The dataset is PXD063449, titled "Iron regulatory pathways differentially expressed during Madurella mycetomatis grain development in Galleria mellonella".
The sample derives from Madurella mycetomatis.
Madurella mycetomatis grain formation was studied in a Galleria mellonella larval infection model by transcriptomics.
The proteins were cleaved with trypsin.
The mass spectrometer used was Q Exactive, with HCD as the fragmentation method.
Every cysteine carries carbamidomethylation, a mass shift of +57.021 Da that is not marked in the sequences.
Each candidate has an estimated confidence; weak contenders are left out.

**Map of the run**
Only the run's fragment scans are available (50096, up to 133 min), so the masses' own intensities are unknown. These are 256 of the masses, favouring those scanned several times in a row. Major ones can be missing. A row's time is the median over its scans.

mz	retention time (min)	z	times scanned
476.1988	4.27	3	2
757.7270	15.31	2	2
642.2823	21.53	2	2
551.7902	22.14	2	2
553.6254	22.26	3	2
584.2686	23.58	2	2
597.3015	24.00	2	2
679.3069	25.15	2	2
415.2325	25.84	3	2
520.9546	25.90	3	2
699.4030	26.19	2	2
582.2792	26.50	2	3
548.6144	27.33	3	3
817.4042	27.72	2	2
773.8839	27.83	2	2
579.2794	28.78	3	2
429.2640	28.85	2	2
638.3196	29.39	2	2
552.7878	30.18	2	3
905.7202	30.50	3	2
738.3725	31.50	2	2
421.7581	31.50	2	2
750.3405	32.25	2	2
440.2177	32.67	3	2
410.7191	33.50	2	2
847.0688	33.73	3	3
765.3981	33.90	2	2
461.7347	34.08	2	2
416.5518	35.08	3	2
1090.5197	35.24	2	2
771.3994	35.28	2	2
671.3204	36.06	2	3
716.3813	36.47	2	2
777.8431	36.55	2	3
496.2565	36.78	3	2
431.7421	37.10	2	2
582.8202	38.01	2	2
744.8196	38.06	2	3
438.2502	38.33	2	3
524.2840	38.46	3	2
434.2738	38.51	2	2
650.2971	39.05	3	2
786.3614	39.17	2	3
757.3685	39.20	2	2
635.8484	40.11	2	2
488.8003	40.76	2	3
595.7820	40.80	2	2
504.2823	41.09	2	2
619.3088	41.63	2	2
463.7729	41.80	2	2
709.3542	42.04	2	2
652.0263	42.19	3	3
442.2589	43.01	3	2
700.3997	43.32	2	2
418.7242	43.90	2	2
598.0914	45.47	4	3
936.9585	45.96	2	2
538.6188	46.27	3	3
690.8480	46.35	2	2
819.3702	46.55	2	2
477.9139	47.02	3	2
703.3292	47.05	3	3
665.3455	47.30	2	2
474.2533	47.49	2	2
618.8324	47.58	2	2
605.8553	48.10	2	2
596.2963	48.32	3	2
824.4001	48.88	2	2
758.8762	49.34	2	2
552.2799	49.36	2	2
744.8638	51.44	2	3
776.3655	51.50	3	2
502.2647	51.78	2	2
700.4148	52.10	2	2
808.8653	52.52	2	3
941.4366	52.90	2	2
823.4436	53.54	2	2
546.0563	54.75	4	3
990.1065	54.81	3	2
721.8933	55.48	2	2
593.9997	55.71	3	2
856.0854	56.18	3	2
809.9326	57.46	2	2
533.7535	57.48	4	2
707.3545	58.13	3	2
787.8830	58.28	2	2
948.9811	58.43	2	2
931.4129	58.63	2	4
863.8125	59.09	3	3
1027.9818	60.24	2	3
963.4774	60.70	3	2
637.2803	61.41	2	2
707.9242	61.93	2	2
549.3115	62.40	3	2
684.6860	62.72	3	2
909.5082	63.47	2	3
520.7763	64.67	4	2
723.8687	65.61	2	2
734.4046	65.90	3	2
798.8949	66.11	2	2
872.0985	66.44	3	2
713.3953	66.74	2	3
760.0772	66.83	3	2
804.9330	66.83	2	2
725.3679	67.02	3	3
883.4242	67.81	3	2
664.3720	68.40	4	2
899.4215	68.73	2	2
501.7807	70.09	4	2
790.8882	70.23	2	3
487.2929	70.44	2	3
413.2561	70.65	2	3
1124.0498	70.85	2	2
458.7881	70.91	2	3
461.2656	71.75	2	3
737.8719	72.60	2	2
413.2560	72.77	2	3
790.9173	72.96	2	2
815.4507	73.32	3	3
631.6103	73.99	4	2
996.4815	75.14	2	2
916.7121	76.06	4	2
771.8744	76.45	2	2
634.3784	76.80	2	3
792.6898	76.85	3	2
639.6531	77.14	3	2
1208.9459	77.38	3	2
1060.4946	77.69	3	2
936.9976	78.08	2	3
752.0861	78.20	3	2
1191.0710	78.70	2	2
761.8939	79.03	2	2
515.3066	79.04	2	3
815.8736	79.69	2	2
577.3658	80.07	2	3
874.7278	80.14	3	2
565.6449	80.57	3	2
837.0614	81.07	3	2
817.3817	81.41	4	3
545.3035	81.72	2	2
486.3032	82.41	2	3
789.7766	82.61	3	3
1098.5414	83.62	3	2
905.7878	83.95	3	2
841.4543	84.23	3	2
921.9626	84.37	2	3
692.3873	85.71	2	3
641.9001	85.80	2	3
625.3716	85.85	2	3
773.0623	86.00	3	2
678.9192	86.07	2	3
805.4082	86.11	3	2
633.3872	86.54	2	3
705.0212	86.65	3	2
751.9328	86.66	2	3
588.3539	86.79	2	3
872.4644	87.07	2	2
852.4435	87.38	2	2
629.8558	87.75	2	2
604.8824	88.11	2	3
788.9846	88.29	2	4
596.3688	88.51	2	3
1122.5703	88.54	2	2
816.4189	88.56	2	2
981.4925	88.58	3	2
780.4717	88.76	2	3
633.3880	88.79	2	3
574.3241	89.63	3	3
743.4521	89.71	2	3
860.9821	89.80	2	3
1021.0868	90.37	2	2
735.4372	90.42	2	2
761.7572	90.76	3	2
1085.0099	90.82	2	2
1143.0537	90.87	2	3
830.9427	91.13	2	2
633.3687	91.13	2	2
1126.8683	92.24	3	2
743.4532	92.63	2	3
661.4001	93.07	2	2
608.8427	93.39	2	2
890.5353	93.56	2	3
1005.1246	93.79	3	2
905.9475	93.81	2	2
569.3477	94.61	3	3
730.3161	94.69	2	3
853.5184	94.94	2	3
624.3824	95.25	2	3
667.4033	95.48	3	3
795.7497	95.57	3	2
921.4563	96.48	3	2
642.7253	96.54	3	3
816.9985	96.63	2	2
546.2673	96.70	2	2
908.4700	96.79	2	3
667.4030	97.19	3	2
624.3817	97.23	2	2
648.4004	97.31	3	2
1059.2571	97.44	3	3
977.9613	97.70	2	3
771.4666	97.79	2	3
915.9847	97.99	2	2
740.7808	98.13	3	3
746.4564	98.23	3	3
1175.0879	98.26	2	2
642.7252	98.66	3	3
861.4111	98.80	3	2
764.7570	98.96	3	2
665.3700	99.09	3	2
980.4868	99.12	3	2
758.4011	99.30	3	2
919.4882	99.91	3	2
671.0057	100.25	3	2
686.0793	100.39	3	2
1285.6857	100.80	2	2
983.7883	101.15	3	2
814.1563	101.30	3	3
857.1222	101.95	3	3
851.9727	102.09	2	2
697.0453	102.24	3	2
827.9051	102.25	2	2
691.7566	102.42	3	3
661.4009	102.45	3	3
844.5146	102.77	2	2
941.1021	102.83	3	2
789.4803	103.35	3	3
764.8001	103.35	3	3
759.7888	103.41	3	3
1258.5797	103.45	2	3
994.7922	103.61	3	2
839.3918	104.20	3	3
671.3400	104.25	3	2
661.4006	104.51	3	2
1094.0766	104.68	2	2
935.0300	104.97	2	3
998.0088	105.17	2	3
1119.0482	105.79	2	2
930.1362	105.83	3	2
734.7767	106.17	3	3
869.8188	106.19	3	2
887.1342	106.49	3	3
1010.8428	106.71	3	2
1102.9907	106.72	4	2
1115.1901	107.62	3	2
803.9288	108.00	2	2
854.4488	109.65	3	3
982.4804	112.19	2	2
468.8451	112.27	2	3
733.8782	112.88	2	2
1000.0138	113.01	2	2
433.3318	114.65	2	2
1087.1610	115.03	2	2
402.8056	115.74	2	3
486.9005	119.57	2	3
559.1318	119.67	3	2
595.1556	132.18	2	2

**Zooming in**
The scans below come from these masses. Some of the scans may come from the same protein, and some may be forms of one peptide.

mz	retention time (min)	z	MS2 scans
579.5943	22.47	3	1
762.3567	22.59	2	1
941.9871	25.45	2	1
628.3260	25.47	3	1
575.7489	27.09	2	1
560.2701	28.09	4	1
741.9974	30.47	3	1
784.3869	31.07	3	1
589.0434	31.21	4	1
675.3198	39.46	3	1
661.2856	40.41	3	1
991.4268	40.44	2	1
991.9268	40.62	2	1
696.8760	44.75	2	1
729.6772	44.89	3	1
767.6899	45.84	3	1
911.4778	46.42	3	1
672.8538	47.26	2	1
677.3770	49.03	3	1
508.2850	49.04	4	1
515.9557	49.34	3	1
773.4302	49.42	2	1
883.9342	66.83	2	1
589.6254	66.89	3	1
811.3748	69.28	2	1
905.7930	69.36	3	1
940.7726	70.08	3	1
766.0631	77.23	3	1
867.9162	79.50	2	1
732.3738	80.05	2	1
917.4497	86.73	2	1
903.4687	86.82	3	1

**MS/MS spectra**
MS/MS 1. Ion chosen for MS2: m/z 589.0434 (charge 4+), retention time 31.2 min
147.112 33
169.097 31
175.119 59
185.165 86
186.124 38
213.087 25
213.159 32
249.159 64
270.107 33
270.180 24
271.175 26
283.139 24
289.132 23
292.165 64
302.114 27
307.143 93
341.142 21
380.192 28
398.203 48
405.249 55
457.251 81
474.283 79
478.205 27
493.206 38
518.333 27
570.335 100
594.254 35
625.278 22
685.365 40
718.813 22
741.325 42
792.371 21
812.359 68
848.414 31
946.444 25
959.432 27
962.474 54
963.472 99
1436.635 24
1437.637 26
Fragment matches: 147.112: y(1) +K, 307.143: y(2) +C, 493.206: y(4) +GE, 594.254: y(5) +T, 741.325: y(6) +F, 812.359: y(7) +A, 959.432: y(8) +F, 1436.635: y(12), 718.813: y(12)(2+), 405.249: b(3) +IYK, 518.333: b(4) +I, 289.132: y(2)-H2O, 249.159: a(2), 270.107: int(PDG), 341.142: int(PEN), 398.203: int(PDGK), 478.205: int(PENH), 1437.637: y(12) 13C
Candidate sequences: {"IYKIPDGKPENHFAFTGECK via the M+2 peak": 0.99}
Protein: Inorganic pyrophosphatase (MMYC01_205040, A0A175W3S0)

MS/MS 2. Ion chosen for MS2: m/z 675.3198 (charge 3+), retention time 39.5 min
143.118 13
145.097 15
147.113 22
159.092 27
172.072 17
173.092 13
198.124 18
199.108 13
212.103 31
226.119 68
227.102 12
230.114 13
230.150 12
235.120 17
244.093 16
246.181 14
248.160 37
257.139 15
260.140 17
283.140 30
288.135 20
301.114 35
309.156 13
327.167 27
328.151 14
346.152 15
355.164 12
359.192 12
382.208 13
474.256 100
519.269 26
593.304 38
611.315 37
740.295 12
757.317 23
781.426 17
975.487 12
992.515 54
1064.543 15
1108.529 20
Fragment matches: 147.113: y(1) +K, 248.160: y(2) +T, 474.256: y(4) +PE, 611.315: y(5) +H, 781.426: y(7) +AV, 992.515: y(9) +PN, 230.150: y(2)-H2O, 359.192: y(3)-H2O, 593.304: y(5)-H2O, 382.208: y(7)-H2O(2+), 975.487: y(9)-NH3, 198.124: int(PQ-CO), 199.108: int(PE-CO), 212.103: int(PN), 226.119: int(PQ), 227.102: int(PE), 230.114: int(QT), 235.120: int(HP), 260.140: int(TW-CO), 283.140: int(PNA), 288.135: int(TW), 309.156: int(PQT-H2O), 327.167: int(PQT), 328.151: int(PET), 519.269: int(PNAVH), 757.317: int(PQTWED), 159.092: W immonium
Candidate sequences: {"GAFPQTWEDPNAVHPETK": 0.90}
Protein: Inorganic pyrophosphatase (MMYC01_205040, A0A175W3S0)

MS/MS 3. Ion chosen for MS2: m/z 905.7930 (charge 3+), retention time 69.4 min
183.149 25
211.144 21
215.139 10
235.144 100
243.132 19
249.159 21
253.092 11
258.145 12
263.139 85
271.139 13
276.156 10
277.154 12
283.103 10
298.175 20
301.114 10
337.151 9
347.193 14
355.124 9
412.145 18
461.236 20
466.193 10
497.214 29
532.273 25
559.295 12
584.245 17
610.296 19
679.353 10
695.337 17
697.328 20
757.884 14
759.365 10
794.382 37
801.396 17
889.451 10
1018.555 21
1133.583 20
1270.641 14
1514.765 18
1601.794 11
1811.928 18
Fragment matches: 276.156: y(2) +EK, 347.193: y(3) +A, 461.236: y(4) +N, 532.273: y(5) +A, 695.337: y(6) +Y, 1018.555: y(9) +IPL, 1133.583: y(10) +D, 1270.641: y(11) +H, 1514.765: y(13) +PF, 757.884: y(13)(2+), 1601.794: y(14) +S, 801.396: y(14)(2+), 1811.928: y(16) +PI, 263.139: b(2) +VY, 258.145: y(2)-H2O, 235.144: a(2), 183.149: int(PI-CO), 211.144: int(PI), 215.139: int(IE-CO), 243.132: int(IE), 249.159: int(YI-CO), 253.092: int(HD), 271.139: int(NGV), 277.154: int(YI), 283.103: int(ENG-H2O), 298.175: int(PIS), 301.114: int(ENG), 497.214: int(PFHD), 610.296: int(PFHDI), 679.353: int(PISPFH)
Candidate sequences: {"VYIEENGVPISPFHDIPLYANAEK": 0.99}
Protein: Inorganic pyrophosphatase (MMYC01_205040, A0A175W3S0)

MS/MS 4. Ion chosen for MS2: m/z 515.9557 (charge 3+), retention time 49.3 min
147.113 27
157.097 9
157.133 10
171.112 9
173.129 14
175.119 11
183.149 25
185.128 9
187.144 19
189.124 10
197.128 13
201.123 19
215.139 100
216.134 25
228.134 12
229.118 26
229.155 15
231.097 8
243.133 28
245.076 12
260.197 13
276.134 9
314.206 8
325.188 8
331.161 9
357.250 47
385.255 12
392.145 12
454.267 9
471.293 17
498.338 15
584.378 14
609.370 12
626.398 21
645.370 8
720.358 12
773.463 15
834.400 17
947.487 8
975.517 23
Fragment matches: 147.113: y(1) +K, 260.197: y(2) +I, 357.250: y(3) +P, 471.293: y(4) +N, 584.378: y(5) +L, 975.517: y(8) +DEF, 243.133: b(2) +LE, 454.267: y(4)-NH3, 215.139: a(2), 173.129: int(IS-CO), 201.123: int(IS), 216.134: int(SK), 228.134: int(LN), 245.076: int(DE), 325.188: int(LNP), 331.161: int(SKD), 392.145: int(DEF)
Candidate sequences: {"LEISKDEFLNPIK": 0.99}
Protein: Inorganic pyrophosphatase (MMYC01_205040, A0A175W3S0)

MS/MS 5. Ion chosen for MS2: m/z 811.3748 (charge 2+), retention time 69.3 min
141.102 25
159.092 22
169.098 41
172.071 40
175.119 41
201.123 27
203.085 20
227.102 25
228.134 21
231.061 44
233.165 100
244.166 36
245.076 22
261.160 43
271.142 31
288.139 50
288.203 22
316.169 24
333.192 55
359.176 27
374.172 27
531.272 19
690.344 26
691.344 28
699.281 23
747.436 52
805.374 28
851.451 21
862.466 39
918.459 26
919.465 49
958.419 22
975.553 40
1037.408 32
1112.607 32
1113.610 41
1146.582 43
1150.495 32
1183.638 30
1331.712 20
Fragment matches: 333.192: y(2) +WK, 1037.408: y(8), 1150.495: y(9) +L, 288.139: b(3) +GVM, 359.176: b(4) +A, 316.169: y(2)-NH3, 159.092: W immonium
Candidate sequences: {"GVMALLDEDETDWK": 0.85}
Protein: Inorganic pyrophosphatase (MMYC01_205040, A0A175W3S0)

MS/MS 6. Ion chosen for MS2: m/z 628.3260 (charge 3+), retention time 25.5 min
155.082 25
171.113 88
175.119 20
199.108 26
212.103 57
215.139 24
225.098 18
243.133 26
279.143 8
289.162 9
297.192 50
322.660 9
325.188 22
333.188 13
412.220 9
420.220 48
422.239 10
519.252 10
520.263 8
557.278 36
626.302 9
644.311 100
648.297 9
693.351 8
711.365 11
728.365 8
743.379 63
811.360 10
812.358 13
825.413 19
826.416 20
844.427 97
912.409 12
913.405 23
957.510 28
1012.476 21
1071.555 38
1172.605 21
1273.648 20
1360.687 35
Fragment matches: 175.119: y(1) +R, 333.188: y(3) +AS, 420.220: y(4) +S, 557.278: y(5) +H, 279.143: y(5)(2+), 644.311: y(6) +S, 322.660: y(6)(2+), 743.379: y(7) +V, 844.427: y(8) +T, 957.510: y(9) +L, 1071.555: y(10) +N, 1172.605: y(11) +T, 1273.648: y(12) +T, 1360.687: y(13) +S, 199.108: b(2) +TP, 711.365: b(8), 626.302: y(6)-H2O, 826.416: y(8)-H2O, 693.351: b(8)-H2O, 171.113: a(2), 155.082: int(PG), 212.103: int(PGG), 215.139: int(LT), 225.098: int(SH), 325.188: int(PGGI), 412.220: int(PGGIS), 422.239: int(PPGGI)
Candidate sequences: {"TPPGGISTTNLTVSHSASR": 0.99}
Protein: Inorganic pyrophosphatase (MMYC01_205040, A0A175W3S0)
Another precursor seems to contribute: LEVTYETENR (2+), giving 243.133: b(2), 289.162: y(2), 519.252: y(4), 648.297: y(5), 811.360: y(6), 912.409: y(7)

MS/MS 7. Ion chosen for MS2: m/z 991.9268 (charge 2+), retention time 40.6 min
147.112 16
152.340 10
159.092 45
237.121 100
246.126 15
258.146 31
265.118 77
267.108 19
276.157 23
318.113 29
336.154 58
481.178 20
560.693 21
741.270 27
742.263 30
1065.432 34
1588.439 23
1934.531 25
Fragment matches: 147.112: y(1) +K, 276.157: y(2) +E, 1065.432: y(8), 265.118: b(2) +TY, 336.154: b(3) +A, 258.146: y(2)-H2O, 237.121: a(2), 267.108: int(HE), 318.113: int(AMD), 159.092: W immonium
Candidate sequences: {"TYAMDVVHECNEAWEK via the M+1 peak": 0.90}
Protein: Inorganic pyrophosphatase (MMYC01_205040, A0A175W3S0)

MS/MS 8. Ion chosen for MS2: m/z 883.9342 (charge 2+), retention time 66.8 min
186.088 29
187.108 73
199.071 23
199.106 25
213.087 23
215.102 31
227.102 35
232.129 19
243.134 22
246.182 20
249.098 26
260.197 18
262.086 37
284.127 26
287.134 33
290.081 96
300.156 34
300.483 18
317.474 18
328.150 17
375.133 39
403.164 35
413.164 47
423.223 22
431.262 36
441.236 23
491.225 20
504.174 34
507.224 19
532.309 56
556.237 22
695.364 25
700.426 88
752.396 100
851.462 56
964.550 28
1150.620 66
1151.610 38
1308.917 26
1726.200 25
Fragment matches: 246.182: y(2) +VK, 431.262: y(4) +GQ, 532.309: y(5) +T, 695.364: y(6) +Y, 752.396: y(7) +G, 851.462: y(8) +V, 964.550: y(9) +L, 1150.620: y(11) +GE, 215.102: b(2) +DV, 375.133: b(3) +C, 504.174: b(4) +E, 187.108: a(2), 287.134: int(TGQ), 300.156: int(EIG), 403.164: int(CEI)
Candidate sequences: {"DVCEIGELVGYTGQVK": 0.99}
Protein: Inorganic pyrophosphatase (MMYC01_205040, A0A175W3S0)

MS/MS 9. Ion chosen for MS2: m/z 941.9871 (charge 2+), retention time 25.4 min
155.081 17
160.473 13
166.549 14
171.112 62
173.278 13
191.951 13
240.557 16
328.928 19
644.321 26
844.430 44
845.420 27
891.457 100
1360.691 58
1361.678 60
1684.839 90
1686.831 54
Same neutral mass as scan 6, at another charge and at about the same time. The peaks in common include scan 6's y(6), y(8) and y(13).
Fragment matches: 644.321: y(6), 844.430: y(8) +TV, 1360.691: y(13), 1684.839: y(17), 891.457: y(18)(2+) +P, 171.112: a(2), 155.081: int(PG)
Candidate sequences: {"TPPGGISTTNLTVSHSASR": 0.90}
Protein: Inorganic pyrophosphatase (MMYC01_205040, A0A175W3S0)

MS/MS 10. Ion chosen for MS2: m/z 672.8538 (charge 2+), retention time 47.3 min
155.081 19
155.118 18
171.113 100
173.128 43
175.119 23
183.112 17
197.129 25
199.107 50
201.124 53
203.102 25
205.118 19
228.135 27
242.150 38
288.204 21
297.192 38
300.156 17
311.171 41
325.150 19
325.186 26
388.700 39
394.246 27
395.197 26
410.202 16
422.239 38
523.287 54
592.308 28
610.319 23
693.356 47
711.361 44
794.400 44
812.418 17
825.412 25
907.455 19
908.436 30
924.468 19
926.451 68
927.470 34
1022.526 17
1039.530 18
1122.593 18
Compared with scan 6, this peptide measures about 538.26 Da lighter. Shared peaks include that scan's b(2) and b(8). Moved by the same mass: that scan's y(7) to 205.118 (y(2) here).
Fragment matches: 205.118: y(2) +VS, 199.107: b(2) +TP, 410.202: b(5) +PGG, 523.287: b(6) +I, 610.319: b(7) +S, 711.361: b(8) +T, 812.418: b(9) +T, 926.451: b(10) +N, 1039.530: b(11) +L, 592.308: b(7)-H2O, 693.356: b(8)-H2O, 794.400: b(9)-H2O, 908.436: b(10)-H2O, 1022.526: b(11)-NH3, 171.113: a(2), 155.081: int(PG), 173.128: int(IS-CO), 183.112: int(IS-H2O), 201.124: int(IS), 203.102: int(TT), 228.135: int(NL), 325.186: int(PGGI), 422.239: int(PPGGI)
Candidate sequences: {"TPPGGISTTNLTVS": 0.98}
Protein: Inorganic pyrophosphatase (MMYC01_205040, A0A175W3S0)

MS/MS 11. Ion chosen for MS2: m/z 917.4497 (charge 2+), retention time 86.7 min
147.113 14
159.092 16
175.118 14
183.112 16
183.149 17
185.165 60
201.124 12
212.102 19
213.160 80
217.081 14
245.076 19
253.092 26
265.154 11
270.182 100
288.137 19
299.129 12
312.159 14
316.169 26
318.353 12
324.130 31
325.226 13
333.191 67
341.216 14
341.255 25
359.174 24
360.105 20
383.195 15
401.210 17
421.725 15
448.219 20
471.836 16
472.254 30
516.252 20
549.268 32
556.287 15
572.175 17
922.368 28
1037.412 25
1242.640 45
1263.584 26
Fragment matches: 147.113: y(1) +K, 333.191: y(2) +W, 448.219: y(3) +D, 549.268: y(4) +T, 1037.412: y(8), 1263.584: y(10) +LL, 213.160: b(2) +VL, 270.182: b(3) +G, 316.169: y(2)-NH3, 185.165: a(2), 217.081: int(TD), 245.076: int(DE), 288.137: int(GVM), 359.174: int(GVMA), 360.105: int(DED), 159.092: W immonium
Candidate sequences: {"VLGVMALLDEDETDWK": 0.99}
Protein: Inorganic pyrophosphatase (MMYC01_205040, A0A175W3S0)

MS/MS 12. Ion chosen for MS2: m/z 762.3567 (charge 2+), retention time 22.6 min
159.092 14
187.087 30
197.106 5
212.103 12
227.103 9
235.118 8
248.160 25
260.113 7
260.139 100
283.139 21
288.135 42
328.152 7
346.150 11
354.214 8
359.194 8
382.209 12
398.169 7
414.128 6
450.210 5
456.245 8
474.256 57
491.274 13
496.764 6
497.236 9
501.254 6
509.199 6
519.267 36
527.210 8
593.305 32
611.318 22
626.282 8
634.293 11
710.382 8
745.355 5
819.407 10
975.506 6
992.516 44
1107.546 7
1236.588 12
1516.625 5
Against scan 2, the neutral mass is about 500.24 Da lighter. Recurring here: scan 2's y(2), y(4), y(5) and y(9).
Fragment matches: 248.160: y(2) +TK, 474.256: y(4) +PE, 611.318: y(5) +H, 710.382: y(6) +V, 992.516: y(9) +PNA, 496.764: y(9)(2+), 1107.546: y(10) +D, 1236.588: y(11) +E, 288.135: b(2) +TW, 359.194: y(3)-H2O, 456.245: y(4)-H2O, 593.305: y(5)-H2O, 382.209: y(7)-H2O(2+), 260.139: a(2), 212.103: int(PN), 227.103: int(PE), 235.118: int(HP), 283.139: int(PNA), 328.152: int(PET), 398.169: int(DPNA), 519.267: int(PNAVH), 159.092: W immonium
Candidate sequences: {"TWEDPNAVHPETK": 0.99}
Protein: Inorganic pyrophosphatase (MMYC01_205040, A0A175W3S0)

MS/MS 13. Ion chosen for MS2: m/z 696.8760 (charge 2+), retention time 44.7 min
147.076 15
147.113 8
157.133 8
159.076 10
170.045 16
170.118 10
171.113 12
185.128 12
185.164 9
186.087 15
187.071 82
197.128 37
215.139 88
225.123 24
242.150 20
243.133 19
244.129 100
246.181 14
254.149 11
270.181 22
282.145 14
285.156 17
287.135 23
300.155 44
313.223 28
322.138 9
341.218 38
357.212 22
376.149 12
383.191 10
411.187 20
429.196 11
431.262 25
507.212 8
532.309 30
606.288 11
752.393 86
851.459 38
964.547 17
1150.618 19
Against scan 8, this peptide measures about 374.12 Da lighter. Recurring here: that scan's y(2), y(4), y(5), y(7), y(8), y(9) and y(11).
Fragment matches: 147.113: y(1) +K, 246.181: y(2) +V, 431.262: y(4) +GQ, 532.309: y(5) +T, 752.393: y(7) +GY, 851.459: y(8) +V, 964.547: y(9) +L, 1150.618: y(11) +GE, 243.133: b(2) +EI, 300.155: b(3) +G, 429.196: b(4) +E, 357.212: y(3)-NH3, 225.123: b(2)-H2O, 282.145: b(3)-H2O, 411.187: b(4)-H2O, 215.139: a(2), 159.076: int(TG), 171.113: int(IG), 186.087: int(GQ), 187.071: int(GE), 270.181: int(LVG), 285.156: int(GQV), 287.135: int(TGQ), 322.138: int(GYT)
Candidate sequences: {"EIGELVGYTGQVK": 0.90}
Protein: Inorganic pyrophosphatase (MMYC01_205040, A0A175W3S0)

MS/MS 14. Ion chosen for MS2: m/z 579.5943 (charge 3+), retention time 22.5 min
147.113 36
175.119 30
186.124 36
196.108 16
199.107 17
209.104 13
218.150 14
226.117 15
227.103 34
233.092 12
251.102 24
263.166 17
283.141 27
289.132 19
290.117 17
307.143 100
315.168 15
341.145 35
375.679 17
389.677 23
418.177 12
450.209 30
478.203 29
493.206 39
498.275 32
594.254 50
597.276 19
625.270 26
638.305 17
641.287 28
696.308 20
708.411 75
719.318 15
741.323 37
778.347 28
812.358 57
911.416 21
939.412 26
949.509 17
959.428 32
Fragment matches: 147.113: y(1) +K, 307.143: y(2) +C, 493.206: y(4) +GE, 594.254: y(5) +T, 741.323: y(6) +F, 812.358: y(7) +A, 959.428: y(8) +F, 641.287: b(6), 778.347: b(7) +H, 389.677: b(7)(2+), 289.132: y(2)-H2O, 290.117: y(2)-NH3, 418.177: y(3)-H2O, 283.141: b(3)-H2O, 186.124: int(GK), 199.107: int(PE-CO), 227.103: int(PE), 341.145: int(PEN), 478.203: int(PENH), 625.270: int(PENHF), 696.308: int(PENHFA)
Candidate sequences: {"DGKPENHFAFTGECK": 0.99}
Protein: Inorganic pyrophosphatase (MMYC01_205040, A0A175W3S0)

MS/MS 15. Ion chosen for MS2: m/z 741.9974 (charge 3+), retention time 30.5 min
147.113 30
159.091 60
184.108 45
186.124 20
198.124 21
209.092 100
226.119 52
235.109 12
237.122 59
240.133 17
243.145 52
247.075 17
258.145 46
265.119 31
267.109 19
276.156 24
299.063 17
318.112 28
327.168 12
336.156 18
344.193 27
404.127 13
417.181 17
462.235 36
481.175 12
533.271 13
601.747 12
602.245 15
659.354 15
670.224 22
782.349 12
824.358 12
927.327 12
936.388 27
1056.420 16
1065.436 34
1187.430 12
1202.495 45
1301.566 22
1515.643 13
Fragment matches: 147.113: y(1) +K, 276.156: y(2) +E, 462.235: y(3) +W, 533.271: y(4) +A, 936.388: y(7) +CNE, 1065.436: y(8) +E, 1202.495: y(9) +H, 601.747: y(9)(2+), 1301.566: y(10) +V, 1515.643: y(12) +DV, 243.145: b(2) +NK, 344.193: b(3) +T, 824.358: b(7), 258.145: y(2)-H2O, 226.119: b(2)-NH3, 327.168: b(3)-NH3, 235.109: int(YA), 237.122: int(TY-CO), 247.075: int(MD), 265.119: int(TY), 267.109: int(HE), 318.112: int(AMD), 336.156: int(TYA), 417.181: int(AMDV), 481.175: int(YAMD), 159.091: W immonium, 602.245: y(9)(2+) 13C
Candidate sequences: {"NKTYAMDVVHECNEAWEK": 0.99}
Protein: Inorganic pyrophosphatase (MMYC01_205040, A0A175W3S0)

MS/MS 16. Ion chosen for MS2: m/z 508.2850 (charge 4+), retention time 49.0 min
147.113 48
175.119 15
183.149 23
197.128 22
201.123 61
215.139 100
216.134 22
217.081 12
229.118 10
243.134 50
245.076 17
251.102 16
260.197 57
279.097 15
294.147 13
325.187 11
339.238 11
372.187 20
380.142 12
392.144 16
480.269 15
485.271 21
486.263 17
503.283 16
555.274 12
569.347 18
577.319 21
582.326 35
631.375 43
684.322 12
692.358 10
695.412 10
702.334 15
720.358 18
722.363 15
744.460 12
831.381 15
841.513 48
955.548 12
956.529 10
Against scan 4, this peptide measures about 484.27 Da heavier. Shared peaks include scan 4's b(2), y(1) and y(2). Shifted by that mass: scan 4's y(3) to 841.513 (y(7) here), y(4) to 955.548 (y(8) here).
Fragment matches: 147.113: y(1) +K, 260.197: y(2) +I, 503.283: y(4) +QD, 631.375: y(5) +K, 744.460: y(6) +I, 841.513: y(7) +P, 955.548: y(8) +N, 243.134: b(2) +LE, 485.271: y(4)-H2O, 215.139: a(2), 201.123: int(IS), 216.134: int(SK), 217.081: int(DE-CO), 229.118: int(DI), 245.076: int(DE), 325.187: int(LNP), 339.238: int(PIK), 372.187: int(KQD), 392.144: int(DEF), 582.326: int(PIKQD), 695.412: int(PIKQDI)
Candidate sequences: {"LEISKDEFLNPIKQDIK": 0.99}
Protein: Inorganic pyrophosphatase (MMYC01_205040, A0A175W3S0)

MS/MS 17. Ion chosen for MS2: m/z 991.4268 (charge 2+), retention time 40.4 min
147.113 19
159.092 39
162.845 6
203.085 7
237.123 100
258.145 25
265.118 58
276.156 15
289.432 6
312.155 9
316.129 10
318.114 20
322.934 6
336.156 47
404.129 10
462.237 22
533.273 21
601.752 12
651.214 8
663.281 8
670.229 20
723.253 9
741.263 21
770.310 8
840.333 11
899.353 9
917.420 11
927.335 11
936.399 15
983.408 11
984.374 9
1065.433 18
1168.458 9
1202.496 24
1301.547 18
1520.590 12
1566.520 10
Against scan 15, this peptide measures about 242.13 Da lighter. Recurring here: scan 15's y(2), y(3), y(4), y(7), y(8), y(9), y(9)(2+) and y(10).
Fragment matches: 147.113: y(1) +K, 276.156: y(2) +E, 462.237: y(3) +W, 533.273: y(4) +A, 936.399: y(7) +CNE, 1065.433: y(8) +E, 1202.496: y(9) +H, 601.752: y(9)(2+), 1301.547: y(10) +V, 265.118: b(2) +TY, 336.156: b(3) +A, 917.420: b(8), 258.145: y(2)-H2O, 663.281: b(6)-H2O, 237.123: a(2), 203.085: int(AM), 316.129: int(WE), 318.114: int(AMD), 159.092: W immonium
Candidate sequences: {"TYAMDVVHECNEAWEK": 0.99}
Protein: Inorganic pyrophosphatase (MMYC01_205040, A0A175W3S0)

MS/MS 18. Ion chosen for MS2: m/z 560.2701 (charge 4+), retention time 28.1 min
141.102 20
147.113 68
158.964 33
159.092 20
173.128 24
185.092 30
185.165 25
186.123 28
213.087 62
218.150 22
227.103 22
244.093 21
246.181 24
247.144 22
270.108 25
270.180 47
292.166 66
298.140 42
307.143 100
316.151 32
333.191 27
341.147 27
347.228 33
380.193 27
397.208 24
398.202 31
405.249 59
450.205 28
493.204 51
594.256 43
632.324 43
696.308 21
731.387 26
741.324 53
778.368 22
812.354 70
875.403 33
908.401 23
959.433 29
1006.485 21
Against scan 14, this peptide measures about 501.29 Da heavier. Shared peaks include that scan's y(1), y(2), y(4), y(5), y(6), y(7) and y(8).
Fragment matches: 147.113: y(1) +K, 307.143: y(2) +C, 493.204: y(4) +GE, 594.256: y(5) +T, 741.324: y(6) +F, 812.354: y(7) +A, 959.433: y(8) +F, 292.166: b(2) +YK, 405.249: b(3) +I, 908.401: y(16)-H2O(2+), 270.108: int(PDG), 341.147: int(PEN), 398.202: int(PDGK), 696.308: int(PENHFA)
Candidate sequences: {"YKIPDGKPENHFAFTGECK": 0.99}
Protein: Inorganic pyrophosphatase (MMYC01_205040, A0A175W3S0)

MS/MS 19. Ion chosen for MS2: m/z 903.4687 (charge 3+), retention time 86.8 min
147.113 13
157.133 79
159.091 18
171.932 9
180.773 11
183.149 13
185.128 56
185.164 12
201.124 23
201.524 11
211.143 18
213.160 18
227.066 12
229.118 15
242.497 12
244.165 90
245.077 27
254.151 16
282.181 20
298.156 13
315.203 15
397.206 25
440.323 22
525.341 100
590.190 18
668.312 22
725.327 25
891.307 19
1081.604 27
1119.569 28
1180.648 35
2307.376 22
Fragment matches: 147.113: y(1) +K, 244.165: y(2) +P, 315.203: y(3) +A, 525.341: y(5) +PL, 1081.604: y(10), 1180.648: y(11) +V, 185.128: b(2) +AL, 157.133: a(2), 183.149: int(PL-CO), 185.164: int(VI-CO), 201.124: int(LD-CO), 211.143: int(PL), 213.160: int(VI), 227.066: int(DE-H2O), 229.118: int(LD), 245.077: int(DE), 282.181: int(PLA), 397.206: int(DPLA), 440.323: int(KVIV), 159.091: W immonium
Candidate sequences: {"ALLDEDETDWKVIVIDVNDPLAPK": 0.90}
Protein: Inorganic pyrophosphatase (MMYC01_205040, A0A175W3S0)

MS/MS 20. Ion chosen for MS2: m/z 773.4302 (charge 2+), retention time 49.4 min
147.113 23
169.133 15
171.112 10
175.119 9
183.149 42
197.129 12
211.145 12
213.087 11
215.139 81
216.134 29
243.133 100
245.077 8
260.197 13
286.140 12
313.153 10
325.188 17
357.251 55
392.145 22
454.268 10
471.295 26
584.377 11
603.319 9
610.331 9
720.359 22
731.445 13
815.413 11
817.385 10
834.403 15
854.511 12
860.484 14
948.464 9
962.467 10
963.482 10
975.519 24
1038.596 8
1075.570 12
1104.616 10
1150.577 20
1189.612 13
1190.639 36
Same neutral mass as scan 4, at another charge and at about the same time. Shared peaks include that scan's b(2), y(1), y(2), y(3), y(4), y(5) and y(8).
Fragment matches: 147.113: y(1) +K, 260.197: y(2) +I, 357.251: y(3) +P, 471.295: y(4) +N, 584.377: y(5) +L, 731.445: y(6) +F, 860.484: y(7) +E, 975.519: y(8) +D, 1190.639: y(10) +SK, 243.133: b(2) +LE, 815.413: b(7), 1075.570: b(9) +FL, 1189.612: b(10) +N, 454.268: y(4)-NH3, 215.139: a(2), 183.149: int(PI-CO), 211.145: int(PI), 216.134: int(SK), 245.077: int(DE), 325.188: int(LNP), 392.145: int(DEF)
Candidate sequences: {"LEISKDEFLNPIK": 0.99}
Protein: Inorganic pyrophosphatase (MMYC01_205040, A0A175W3S0)

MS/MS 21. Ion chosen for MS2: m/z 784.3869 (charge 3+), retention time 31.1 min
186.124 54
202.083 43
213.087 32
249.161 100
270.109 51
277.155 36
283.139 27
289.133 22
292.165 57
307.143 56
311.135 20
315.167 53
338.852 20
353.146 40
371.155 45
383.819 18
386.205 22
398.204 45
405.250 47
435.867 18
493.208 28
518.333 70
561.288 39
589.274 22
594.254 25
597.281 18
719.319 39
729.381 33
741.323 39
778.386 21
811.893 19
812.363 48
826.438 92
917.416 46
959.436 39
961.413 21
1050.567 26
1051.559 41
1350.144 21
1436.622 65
Relative to scan 18, this peptide measures about 113.09 Da heavier. The peaks in common include that scan's y(2), y(4), y(5), y(6), y(7) and y(8). Moved by the same mass: scan 18's b(2) to 405.250 (b(3) here), b(3) to 518.333 (b(4) here).
Fragment matches: 307.143: y(2) +CK, 493.208: y(4) +GE, 594.254: y(5) +T, 741.323: y(6) +F, 812.363: y(7) +A, 959.436: y(8) +F, 1436.622: y(12), 917.416: y(16)(2+), 277.155: b(2) +IY, 405.250: b(3) +K, 518.333: b(4) +I, 289.133: y(2)-H2O, 249.161: a(2), 778.386: p-H2O(3+), 270.109: int(PDG), 398.204: int(PDGK)
Candidate sequences: {"IYKIPDGKPENHFAFTGECK": 0.99}
Protein: Inorganic pyrophosphatase (MMYC01_205040, A0A175W3S0)

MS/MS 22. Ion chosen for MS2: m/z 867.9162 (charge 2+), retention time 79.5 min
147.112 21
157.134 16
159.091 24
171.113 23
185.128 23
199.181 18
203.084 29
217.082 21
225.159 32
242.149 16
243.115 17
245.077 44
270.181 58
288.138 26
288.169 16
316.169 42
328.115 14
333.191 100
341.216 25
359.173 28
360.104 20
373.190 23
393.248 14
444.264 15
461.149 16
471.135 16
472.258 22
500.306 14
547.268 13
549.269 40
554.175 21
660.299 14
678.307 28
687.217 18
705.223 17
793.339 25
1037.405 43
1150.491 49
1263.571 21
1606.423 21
Against scan 11, this peptide measures about 99.07 Da lighter. Shared peaks include scan 11's y(1), y(2), y(4), y(8) and y(10). Shifted by that mass: that scan's b(3) to 171.113 (b(2) here).
Fragment matches: 147.112: y(1) +K, 333.191: y(2) +W, 549.269: y(4) +TD, 678.307: y(5) +E, 793.339: y(6) +D, 1037.405: y(8) +DE, 1150.491: y(9) +L, 1263.571: y(10) +L, 171.113: b(2) +LG, 270.181: b(3) +V, 472.258: b(5) +MA, 316.169: y(2)-NH3, 660.299: y(5)-H2O, 444.264: a(5), 157.134: int(AL-CO), 185.128: int(AL), 203.084: int(MA), 217.082: int(TD), 245.077: int(DE), 288.138: int(GVM), 359.173: int(GVMA), 360.104: int(DED), 461.149: int(DETD), 159.091: W immonium
Candidate sequences: {"LGVMALLDEDETDWK": 0.99}
Protein: Inorganic pyrophosphatase (MMYC01_205040, A0A175W3S0)

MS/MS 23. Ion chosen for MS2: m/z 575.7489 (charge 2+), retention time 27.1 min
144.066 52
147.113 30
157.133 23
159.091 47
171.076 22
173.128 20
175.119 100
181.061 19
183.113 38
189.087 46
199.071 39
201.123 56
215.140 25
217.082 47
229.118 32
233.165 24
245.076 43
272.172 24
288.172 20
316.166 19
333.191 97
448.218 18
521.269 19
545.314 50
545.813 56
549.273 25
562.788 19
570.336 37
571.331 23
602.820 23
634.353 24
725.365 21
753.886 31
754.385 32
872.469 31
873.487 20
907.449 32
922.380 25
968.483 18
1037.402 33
Against scan 22, the neutral mass is about 584.33 Da lighter. The peaks in common include that scan's y(1), y(2), y(4) and y(8).
Fragment matches: 147.113: y(1) +K, 333.191: y(2) +W, 448.218: y(3) +D, 549.273: y(4) +T, 922.380: y(7) +EDE, 1037.402: y(8) +D, 229.118: b(2) +LD, 316.166: y(2)-NH3, 201.123: a(2), 159.091: W immonium
Candidate sequences: {"LDEDETDWK": 0.99}
Protein: Inorganic pyrophosphatase (MMYC01_205040, A0A175W3S0)

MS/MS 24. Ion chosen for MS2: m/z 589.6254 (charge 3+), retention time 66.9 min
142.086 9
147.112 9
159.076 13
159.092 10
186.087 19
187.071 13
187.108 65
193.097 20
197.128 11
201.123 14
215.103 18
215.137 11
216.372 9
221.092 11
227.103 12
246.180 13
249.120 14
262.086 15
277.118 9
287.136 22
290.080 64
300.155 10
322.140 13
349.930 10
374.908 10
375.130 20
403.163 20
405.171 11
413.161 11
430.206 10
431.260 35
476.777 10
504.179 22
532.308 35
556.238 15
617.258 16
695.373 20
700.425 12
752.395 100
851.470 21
The same neutral mass as scan 8, at another charge and at about the same time. Shared peaks include scan 8's b(3), b(4), y(2), y(4), y(5), y(6), y(7) and y(8).
Fragment matches: 147.112: y(1) +K, 246.180: y(2) +V, 431.260: y(4) +GQ, 532.308: y(5) +T, 695.373: y(6) +Y, 752.395: y(7) +G, 851.470: y(8) +V, 215.103: b(2) +DV, 375.130: b(3) +C, 504.179: b(4) +E, 617.258: b(5) +I, 187.108: a(2), 159.076: int(TG), 186.087: int(GQ), 187.071: int(GE), 193.097: int(GY-CO), 221.092: int(GY), 262.086: int(CE-CO), 287.136: int(TGQ), 290.080: int(CE), 300.155: int(EIG), 322.140: int(GYT), 403.163: int(CEI)
Candidate sequences: {"DVCEIGELVGYTGQVK": 0.99}
Protein: Inorganic pyrophosphatase (MMYC01_205040, A0A175W3S0)

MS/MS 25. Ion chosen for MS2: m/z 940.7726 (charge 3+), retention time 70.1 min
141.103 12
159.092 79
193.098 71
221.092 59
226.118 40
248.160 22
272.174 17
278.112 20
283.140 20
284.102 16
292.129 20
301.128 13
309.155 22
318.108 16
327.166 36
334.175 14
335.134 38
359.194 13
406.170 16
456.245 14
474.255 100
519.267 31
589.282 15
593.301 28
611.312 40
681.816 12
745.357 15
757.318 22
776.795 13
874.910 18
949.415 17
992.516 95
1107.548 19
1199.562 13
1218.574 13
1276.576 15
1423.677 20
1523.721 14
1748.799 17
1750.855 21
Compared with scan 2, this peptide measures about 796.36 Da heavier. Recurring here: scan 2's y(2), y(4), y(5) and y(9).
Fragment matches: 248.160: y(2) +TK, 474.255: y(4) +PE, 611.312: y(5) +H, 992.516: y(9), 1107.548: y(10) +D, 1523.721: y(13) +TWE, 1748.799: y(15) +PQ, 874.910: y(15)(2+), 221.092: b(2) +GY, 334.175: b(3) +L, 359.194: y(3)-H2O, 456.245: y(4)-H2O, 593.301: y(5)-H2O, 1218.574: y(11)-H2O, 193.098: a(2), 226.118: int(PQ), 278.112: int(NY), 283.140: int(PNA), 292.129: int(YGA), 301.128: int(WN), 309.155: int(PQT-H2O), 327.166: int(PQT), 335.134: int(NYG), 406.170: int(NYGA), 519.267: int(PNAVH), 757.318: int(PQTWED), 159.092: W immonium
Candidate sequences: {"GYLWNYGAFPQTWEDPNAVHPETK": 0.90}
Protein: Inorganic pyrophosphatase (MMYC01_205040, A0A175W3S0)

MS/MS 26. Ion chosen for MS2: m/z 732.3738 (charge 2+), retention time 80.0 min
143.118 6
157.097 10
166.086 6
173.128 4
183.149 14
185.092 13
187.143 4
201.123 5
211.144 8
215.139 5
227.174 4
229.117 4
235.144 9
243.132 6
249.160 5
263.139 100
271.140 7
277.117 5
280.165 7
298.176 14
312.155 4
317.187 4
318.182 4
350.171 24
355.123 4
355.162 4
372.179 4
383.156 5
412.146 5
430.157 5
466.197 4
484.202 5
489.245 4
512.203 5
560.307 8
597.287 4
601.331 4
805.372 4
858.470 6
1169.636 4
Compared with scan 3, this peptide measures about 1251.62 Da lighter. Shared peaks include that scan's b(2). Moved by the same mass: scan 3's y(14) to 350.171 (y(3) here), y(16) to 560.307 (y(5) here).
Fragment matches: 166.086: y(1) +F, 350.171: y(3) +SP, 560.307: y(5) +PI, 263.139: b(2) +VY, 805.372: b(7), 235.144: a(2), 157.097: int(GV), 173.128: int(IS-CO), 183.149: int(PI-CO), 185.092: int(SP), 201.123: int(IS), 211.144: int(PI), 215.139: int(IE-CO), 243.132: int(IE), 271.140: int(NGV), 280.165: int(PIS-H2O), 298.176: int(PIS), 372.179: int(IEE), 430.157: int(EENG)
Candidate sequences: {"VYIEENGVPISPF": 0.75}
Protein: Inorganic pyrophosphatase (MMYC01_205040, A0A175W3S0), if the peptide is right

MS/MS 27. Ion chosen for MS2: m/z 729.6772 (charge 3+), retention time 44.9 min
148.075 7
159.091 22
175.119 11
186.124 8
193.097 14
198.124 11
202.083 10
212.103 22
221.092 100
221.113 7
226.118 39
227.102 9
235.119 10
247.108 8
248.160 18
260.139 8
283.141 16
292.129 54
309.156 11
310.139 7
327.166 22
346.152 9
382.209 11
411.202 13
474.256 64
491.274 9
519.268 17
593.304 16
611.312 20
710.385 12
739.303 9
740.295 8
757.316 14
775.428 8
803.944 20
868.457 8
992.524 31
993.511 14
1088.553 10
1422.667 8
Against scan 2, this peptide measures about 163.07 Da heavier. The peaks in common include scan 2's y(2), y(4), y(5) and y(9).
Fragment matches: 248.160: y(2) +TK, 474.256: y(4) +PE, 611.312: y(5) +H, 710.385: y(6) +V, 992.524: y(9) +PNA, 1422.667: y(12) +WED, 221.092: b(2) +YG, 292.129: b(3) +A, 593.304: y(5)-H2O, 382.209: y(7)-H2O(2+), 193.097: a(2), 198.124: int(PQ-CO), 212.103: int(PN), 226.118: int(PQ), 227.102: int(PE), 235.119: int(HP), 283.141: int(PNA), 309.156: int(PQT-H2O), 327.166: int(PQT), 519.268: int(PNAVH), 757.316: int(PQTWED), 159.091: W immonium
Candidate sequences: {"YGAFPQTWEDPNAVHPETK": 0.90}
Protein: Inorganic pyrophosphatase (MMYC01_205040, A0A175W3S0)

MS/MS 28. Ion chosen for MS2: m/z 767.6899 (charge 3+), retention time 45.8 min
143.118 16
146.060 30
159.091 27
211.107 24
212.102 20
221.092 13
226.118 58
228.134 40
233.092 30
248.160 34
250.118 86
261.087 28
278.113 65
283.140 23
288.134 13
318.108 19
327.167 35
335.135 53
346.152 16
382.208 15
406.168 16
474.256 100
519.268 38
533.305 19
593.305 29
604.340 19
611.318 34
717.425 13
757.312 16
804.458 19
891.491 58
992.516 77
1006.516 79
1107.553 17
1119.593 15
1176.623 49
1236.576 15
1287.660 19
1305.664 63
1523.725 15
Compared with scan 27, this peptide measures about 114.04 Da heavier. The peaks in common include scan 27's y(2), y(4), y(5) and y(9). Moved by the same mass: scan 27's b(2) to 335.135 (b(3) here), b(3) to 406.168 (b(4) here).
Fragment matches: 248.160: y(2) +TK, 474.256: y(4) +PE, 611.318: y(5) +H, 992.516: y(9), 1107.553: y(10) +D, 1236.576: y(11) +E, 1523.725: y(13) +TW, 278.113: b(2) +NY, 335.135: b(3) +G, 406.168: b(4) +A, 593.305: y(5)-H2O, 382.208: y(7)-H2O(2+), 261.087: b(2)-NH3, 318.108: b(3)-NH3, 250.118: a(2), 212.102: int(PN), 221.092: int(YG), 226.118: int(PQ), 283.140: int(PNA), 288.134: int(TW), 327.167: int(PQT), 519.268: int(PNAVH), 757.312: int(PQTWED), 159.091: W immonium
Candidate sequences: {"NYGAFPQTWEDPNAVHPETK": 0.99}
Protein: Inorganic pyrophosphatase (MMYC01_205040, A0A175W3S0)

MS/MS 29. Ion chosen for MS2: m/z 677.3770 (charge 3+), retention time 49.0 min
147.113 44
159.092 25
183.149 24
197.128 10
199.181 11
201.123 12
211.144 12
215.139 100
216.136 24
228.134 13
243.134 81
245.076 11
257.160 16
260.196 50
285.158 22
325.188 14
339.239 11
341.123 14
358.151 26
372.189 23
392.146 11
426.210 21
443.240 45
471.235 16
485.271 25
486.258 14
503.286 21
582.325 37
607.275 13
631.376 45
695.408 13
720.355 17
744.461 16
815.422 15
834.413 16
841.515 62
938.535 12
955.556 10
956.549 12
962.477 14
Same neutral mass as scan 16, in a different charge state and at about the same time. Recurring here: scan 16's b(2), y(1), y(2), y(4), y(5), y(6), y(7) and y(8).
Fragment matches: 147.113: y(1) +K, 260.196: y(2) +I, 503.286: y(4) +QD, 631.376: y(5) +K, 744.461: y(6) +I, 841.515: y(7) +P, 955.556: y(8) +N, 243.134: b(2) +LE, 815.422: b(7), 962.477: b(8) +F, 485.271: y(4)-H2O, 486.258: y(4)-NH3, 938.535: y(8)-NH3, 215.139: a(2), 183.149: int(PI-CO), 201.123: int(IS), 211.144: int(PI), 216.136: int(SK), 228.134: int(LN), 245.076: int(DE), 257.160: int(KQ), 325.188: int(LNP), 339.239: int(PIK), 372.189: int(KQD), 392.146: int(DEF), 582.325: int(PIKQD), 695.408: int(PIKQDI)
Candidate sequences: {"LEISKDEFLNPIKQDIK": 0.99}
Protein: Inorganic pyrophosphatase (MMYC01_205040, A0A175W3S0)

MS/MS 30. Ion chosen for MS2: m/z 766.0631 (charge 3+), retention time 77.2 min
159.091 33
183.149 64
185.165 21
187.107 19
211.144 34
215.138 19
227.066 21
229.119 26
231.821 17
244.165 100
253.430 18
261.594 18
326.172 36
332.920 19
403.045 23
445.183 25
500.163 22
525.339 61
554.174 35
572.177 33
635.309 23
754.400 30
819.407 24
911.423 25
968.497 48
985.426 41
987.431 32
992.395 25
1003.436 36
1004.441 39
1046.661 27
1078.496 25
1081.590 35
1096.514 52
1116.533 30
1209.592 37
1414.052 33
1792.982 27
Relative to scan 19, the neutral mass is about 412.22 Da lighter. Shared peaks include scan 19's y(2), y(5) and y(10).
Fragment matches: 244.165: y(2) +PK, 525.339: y(5) +PLA, 754.400: y(7) +ND, 968.497: y(9) +DV, 1081.590: y(10) +I, 1003.436: b(8), 1116.533: b(9) +I, 227.066: b(2)-H2O, 572.177: b(5)-H2O, 985.426: b(8)-H2O, 326.172: int(DPL), 159.091: W immonium, 1004.441: b(8) 13C
Candidate sequences: {"EDETDWKVIVIDVNDPLAPK": 0.90}
Protein: Inorganic pyrophosphatase (MMYC01_205040, A0A175W3S0)

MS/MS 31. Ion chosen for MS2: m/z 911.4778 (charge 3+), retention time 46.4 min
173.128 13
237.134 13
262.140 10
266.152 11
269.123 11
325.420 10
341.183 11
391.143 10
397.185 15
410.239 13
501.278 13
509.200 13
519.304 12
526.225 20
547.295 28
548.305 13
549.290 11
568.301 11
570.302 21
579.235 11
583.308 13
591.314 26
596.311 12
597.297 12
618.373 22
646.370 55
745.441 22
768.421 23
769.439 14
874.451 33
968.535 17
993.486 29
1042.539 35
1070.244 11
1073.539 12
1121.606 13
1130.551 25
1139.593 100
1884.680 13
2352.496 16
Fragment matches: 262.140: y(2) +DK, 549.290: y(5) +SSI, 874.451: y(8) +PID, 1042.539: y(10) +PA, 1139.593: y(11) +P, 570.302: y(11)(2+), 768.421: b(7), 968.535: b(9) +SL, 173.128: a(2), 266.152: int(PPA), 269.123: int(PGN), 341.183: int(PDK), 397.185: int(PGNQ), 526.225: int(PGNQE), 591.314: int(PPAPID)
Candidate sequences: {"ISPDKVQSLPGNQEVPPAPIDSSIDK via the M+1 peak": 0.90}
Protein: Inorganic pyrophosphatase (MMYC01_205040, A0A175W3S0)

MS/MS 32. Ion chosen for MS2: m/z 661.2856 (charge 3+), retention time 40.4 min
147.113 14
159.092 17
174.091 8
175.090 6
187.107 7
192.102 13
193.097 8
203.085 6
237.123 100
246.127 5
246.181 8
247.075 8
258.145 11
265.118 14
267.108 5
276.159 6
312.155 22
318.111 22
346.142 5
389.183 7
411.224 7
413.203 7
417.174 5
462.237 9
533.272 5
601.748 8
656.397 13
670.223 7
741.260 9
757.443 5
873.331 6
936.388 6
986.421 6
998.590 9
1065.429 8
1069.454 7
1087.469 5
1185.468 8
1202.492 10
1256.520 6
Same neutral mass as scan 17, at another charge and at about the same time. Shared peaks include that scan's y(1), y(2), y(3), y(4), y(7), y(8), y(9) and y(9)(2+).
Fragment matches: 147.113: y(1) +K, 276.159: y(2) +E, 462.237: y(3) +W, 533.272: y(4) +A, 936.388: y(7) +CNE, 1065.429: y(8) +E, 1202.492: y(9) +H, 601.748: y(9)(2+), 265.118: b(2) +TY, 258.145: y(2)-H2O, 1185.468: y(9)-NH3, 237.123: a(2), 175.090: int(AM-CO), 203.085: int(AM), 247.075: int(MD), 267.108: int(HE), 318.111: int(AMD), 346.142: int(MDV), 159.092: W immonium
Candidate sequences: {"TYAMDVVHECNEAWEK": 0.99}
Protein: Inorganic pyrophosphatase (MMYC01_205040, A0A175W3S0)

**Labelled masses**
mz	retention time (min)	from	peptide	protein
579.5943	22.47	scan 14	DGKPENHFAFTGECK	Inorganic pyrophosphatase (A0A175W3S0)
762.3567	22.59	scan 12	TWEDPNAVHPETK	Inorganic pyrophosphatase (A0A175W3S0)
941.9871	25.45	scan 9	TPPGGISTTNLTVSHSASR	Inorganic pyrophosphatase (A0A175W3S0)
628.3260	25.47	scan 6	TPPGGISTTNLTVSHSASR	Inorganic pyrophosphatase (A0A175W3S0)
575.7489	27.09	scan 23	LDEDETDWK	Inorganic pyrophosphatase (A0A175W3S0)
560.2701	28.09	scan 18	YKIPDGKPENHFAFTGECK	Inorganic pyrophosphatase (A0A175W3S0)
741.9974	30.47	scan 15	NKTYAMDVVHECNEAWEK	Inorganic pyrophosphatase (A0A175W3S0)
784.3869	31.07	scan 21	IYKIPDGKPENHFAFTGECK	Inorganic pyrophosphatase (A0A175W3S0)
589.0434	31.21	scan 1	IYKIPDGKPENHFAFTGECK via the M+2 peak	Inorganic pyrophosphatase (A0A175W3S0)
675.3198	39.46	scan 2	GAFPQTWEDPNAVHPETK	Inorganic pyrophosphatase (A0A175W3S0)
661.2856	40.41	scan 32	TYAMDVVHECNEAWEK	Inorganic pyrophosphatase (A0A175W3S0)
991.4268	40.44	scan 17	TYAMDVVHECNEAWEK	Inorganic pyrophosphatase (A0A175W3S0)
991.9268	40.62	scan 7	TYAMDVVHECNEAWEK via the M+1 peak	Inorganic pyrophosphatase (A0A175W3S0)
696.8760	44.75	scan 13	EIGELVGYTGQVK	Inorganic pyrophosphatase (A0A175W3S0)
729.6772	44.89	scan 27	YGAFPQTWEDPNAVHPETK	Inorganic pyrophosphatase (A0A175W3S0)
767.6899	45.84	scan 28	NYGAFPQTWEDPNAVHPETK	Inorganic pyrophosphatase (A0A175W3S0)
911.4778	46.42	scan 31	ISPDKVQSLPGNQEVPPAPIDSSIDK via the M+1 peak	Inorganic pyrophosphatase (A0A175W3S0)
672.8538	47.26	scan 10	TPPGGISTTNLTVS	Inorganic pyrophosphatase (A0A175W3S0)
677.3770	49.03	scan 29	LEISKDEFLNPIKQDIK	Inorganic pyrophosphatase (A0A175W3S0)
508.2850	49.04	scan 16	LEISKDEFLNPIKQDIK	Inorganic pyrophosphatase (A0A175W3S0)
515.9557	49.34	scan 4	LEISKDEFLNPIK	Inorganic pyrophosphatase (A0A175W3S0)
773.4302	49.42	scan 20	LEISKDEFLNPIK	Inorganic pyrophosphatase (A0A175W3S0)
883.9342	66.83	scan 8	DVCEIGELVGYTGQVK	Inorganic pyrophosphatase (A0A175W3S0)
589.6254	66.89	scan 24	DVCEIGELVGYTGQVK	Inorganic pyrophosphatase (A0A175W3S0)
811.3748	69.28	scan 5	GVMALLDEDETDWK	Inorganic pyrophosphatase (A0A175W3S0)
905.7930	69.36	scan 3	VYIEENGVPISPFHDIPLYANAEK	Inorganic pyrophosphatase (A0A175W3S0)
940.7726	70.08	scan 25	GYLWNYGAFPQTWEDPNAVHPETK	Inorganic pyrophosphatase (A0A175W3S0)
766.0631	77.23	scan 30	EDETDWKVIVIDVNDPLAPK	Inorganic pyrophosphatase (A0A175W3S0)
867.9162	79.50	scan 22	LGVMALLDEDETDWK	Inorganic pyrophosphatase (A0A175W3S0)
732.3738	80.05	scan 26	VYIEENGVPISPF (uncertain)	Inorganic pyrophosphatase (A0A175W3S0), if the peptide is right
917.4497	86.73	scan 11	VLGVMALLDEDETDWK	Inorganic pyrophosphatase (A0A175W3S0)
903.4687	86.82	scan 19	ALLDEDETDWKVIVIDVNDPLAPK	Inorganic pyrophosphatase (A0A175W3S0)

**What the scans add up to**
- Scans 1, 2, 3, 4, 5, 6, 7, 8, 9, 10, 11, 12, 13, 14, 15, 16, 17, 18, 19, 20, 21, 22, 23, 24, 25, 27, 28, 29, 30, 31 and 32: 24 peptides of Inorganic pyrophosphatase (MMYC01_205040, A0A175W3S0). These scans cover residues 157-180, 197-213, 228-251, 260-275, 279-307, 331-368 and 374-418 of its 427 residues. Scan 26 may belong here too.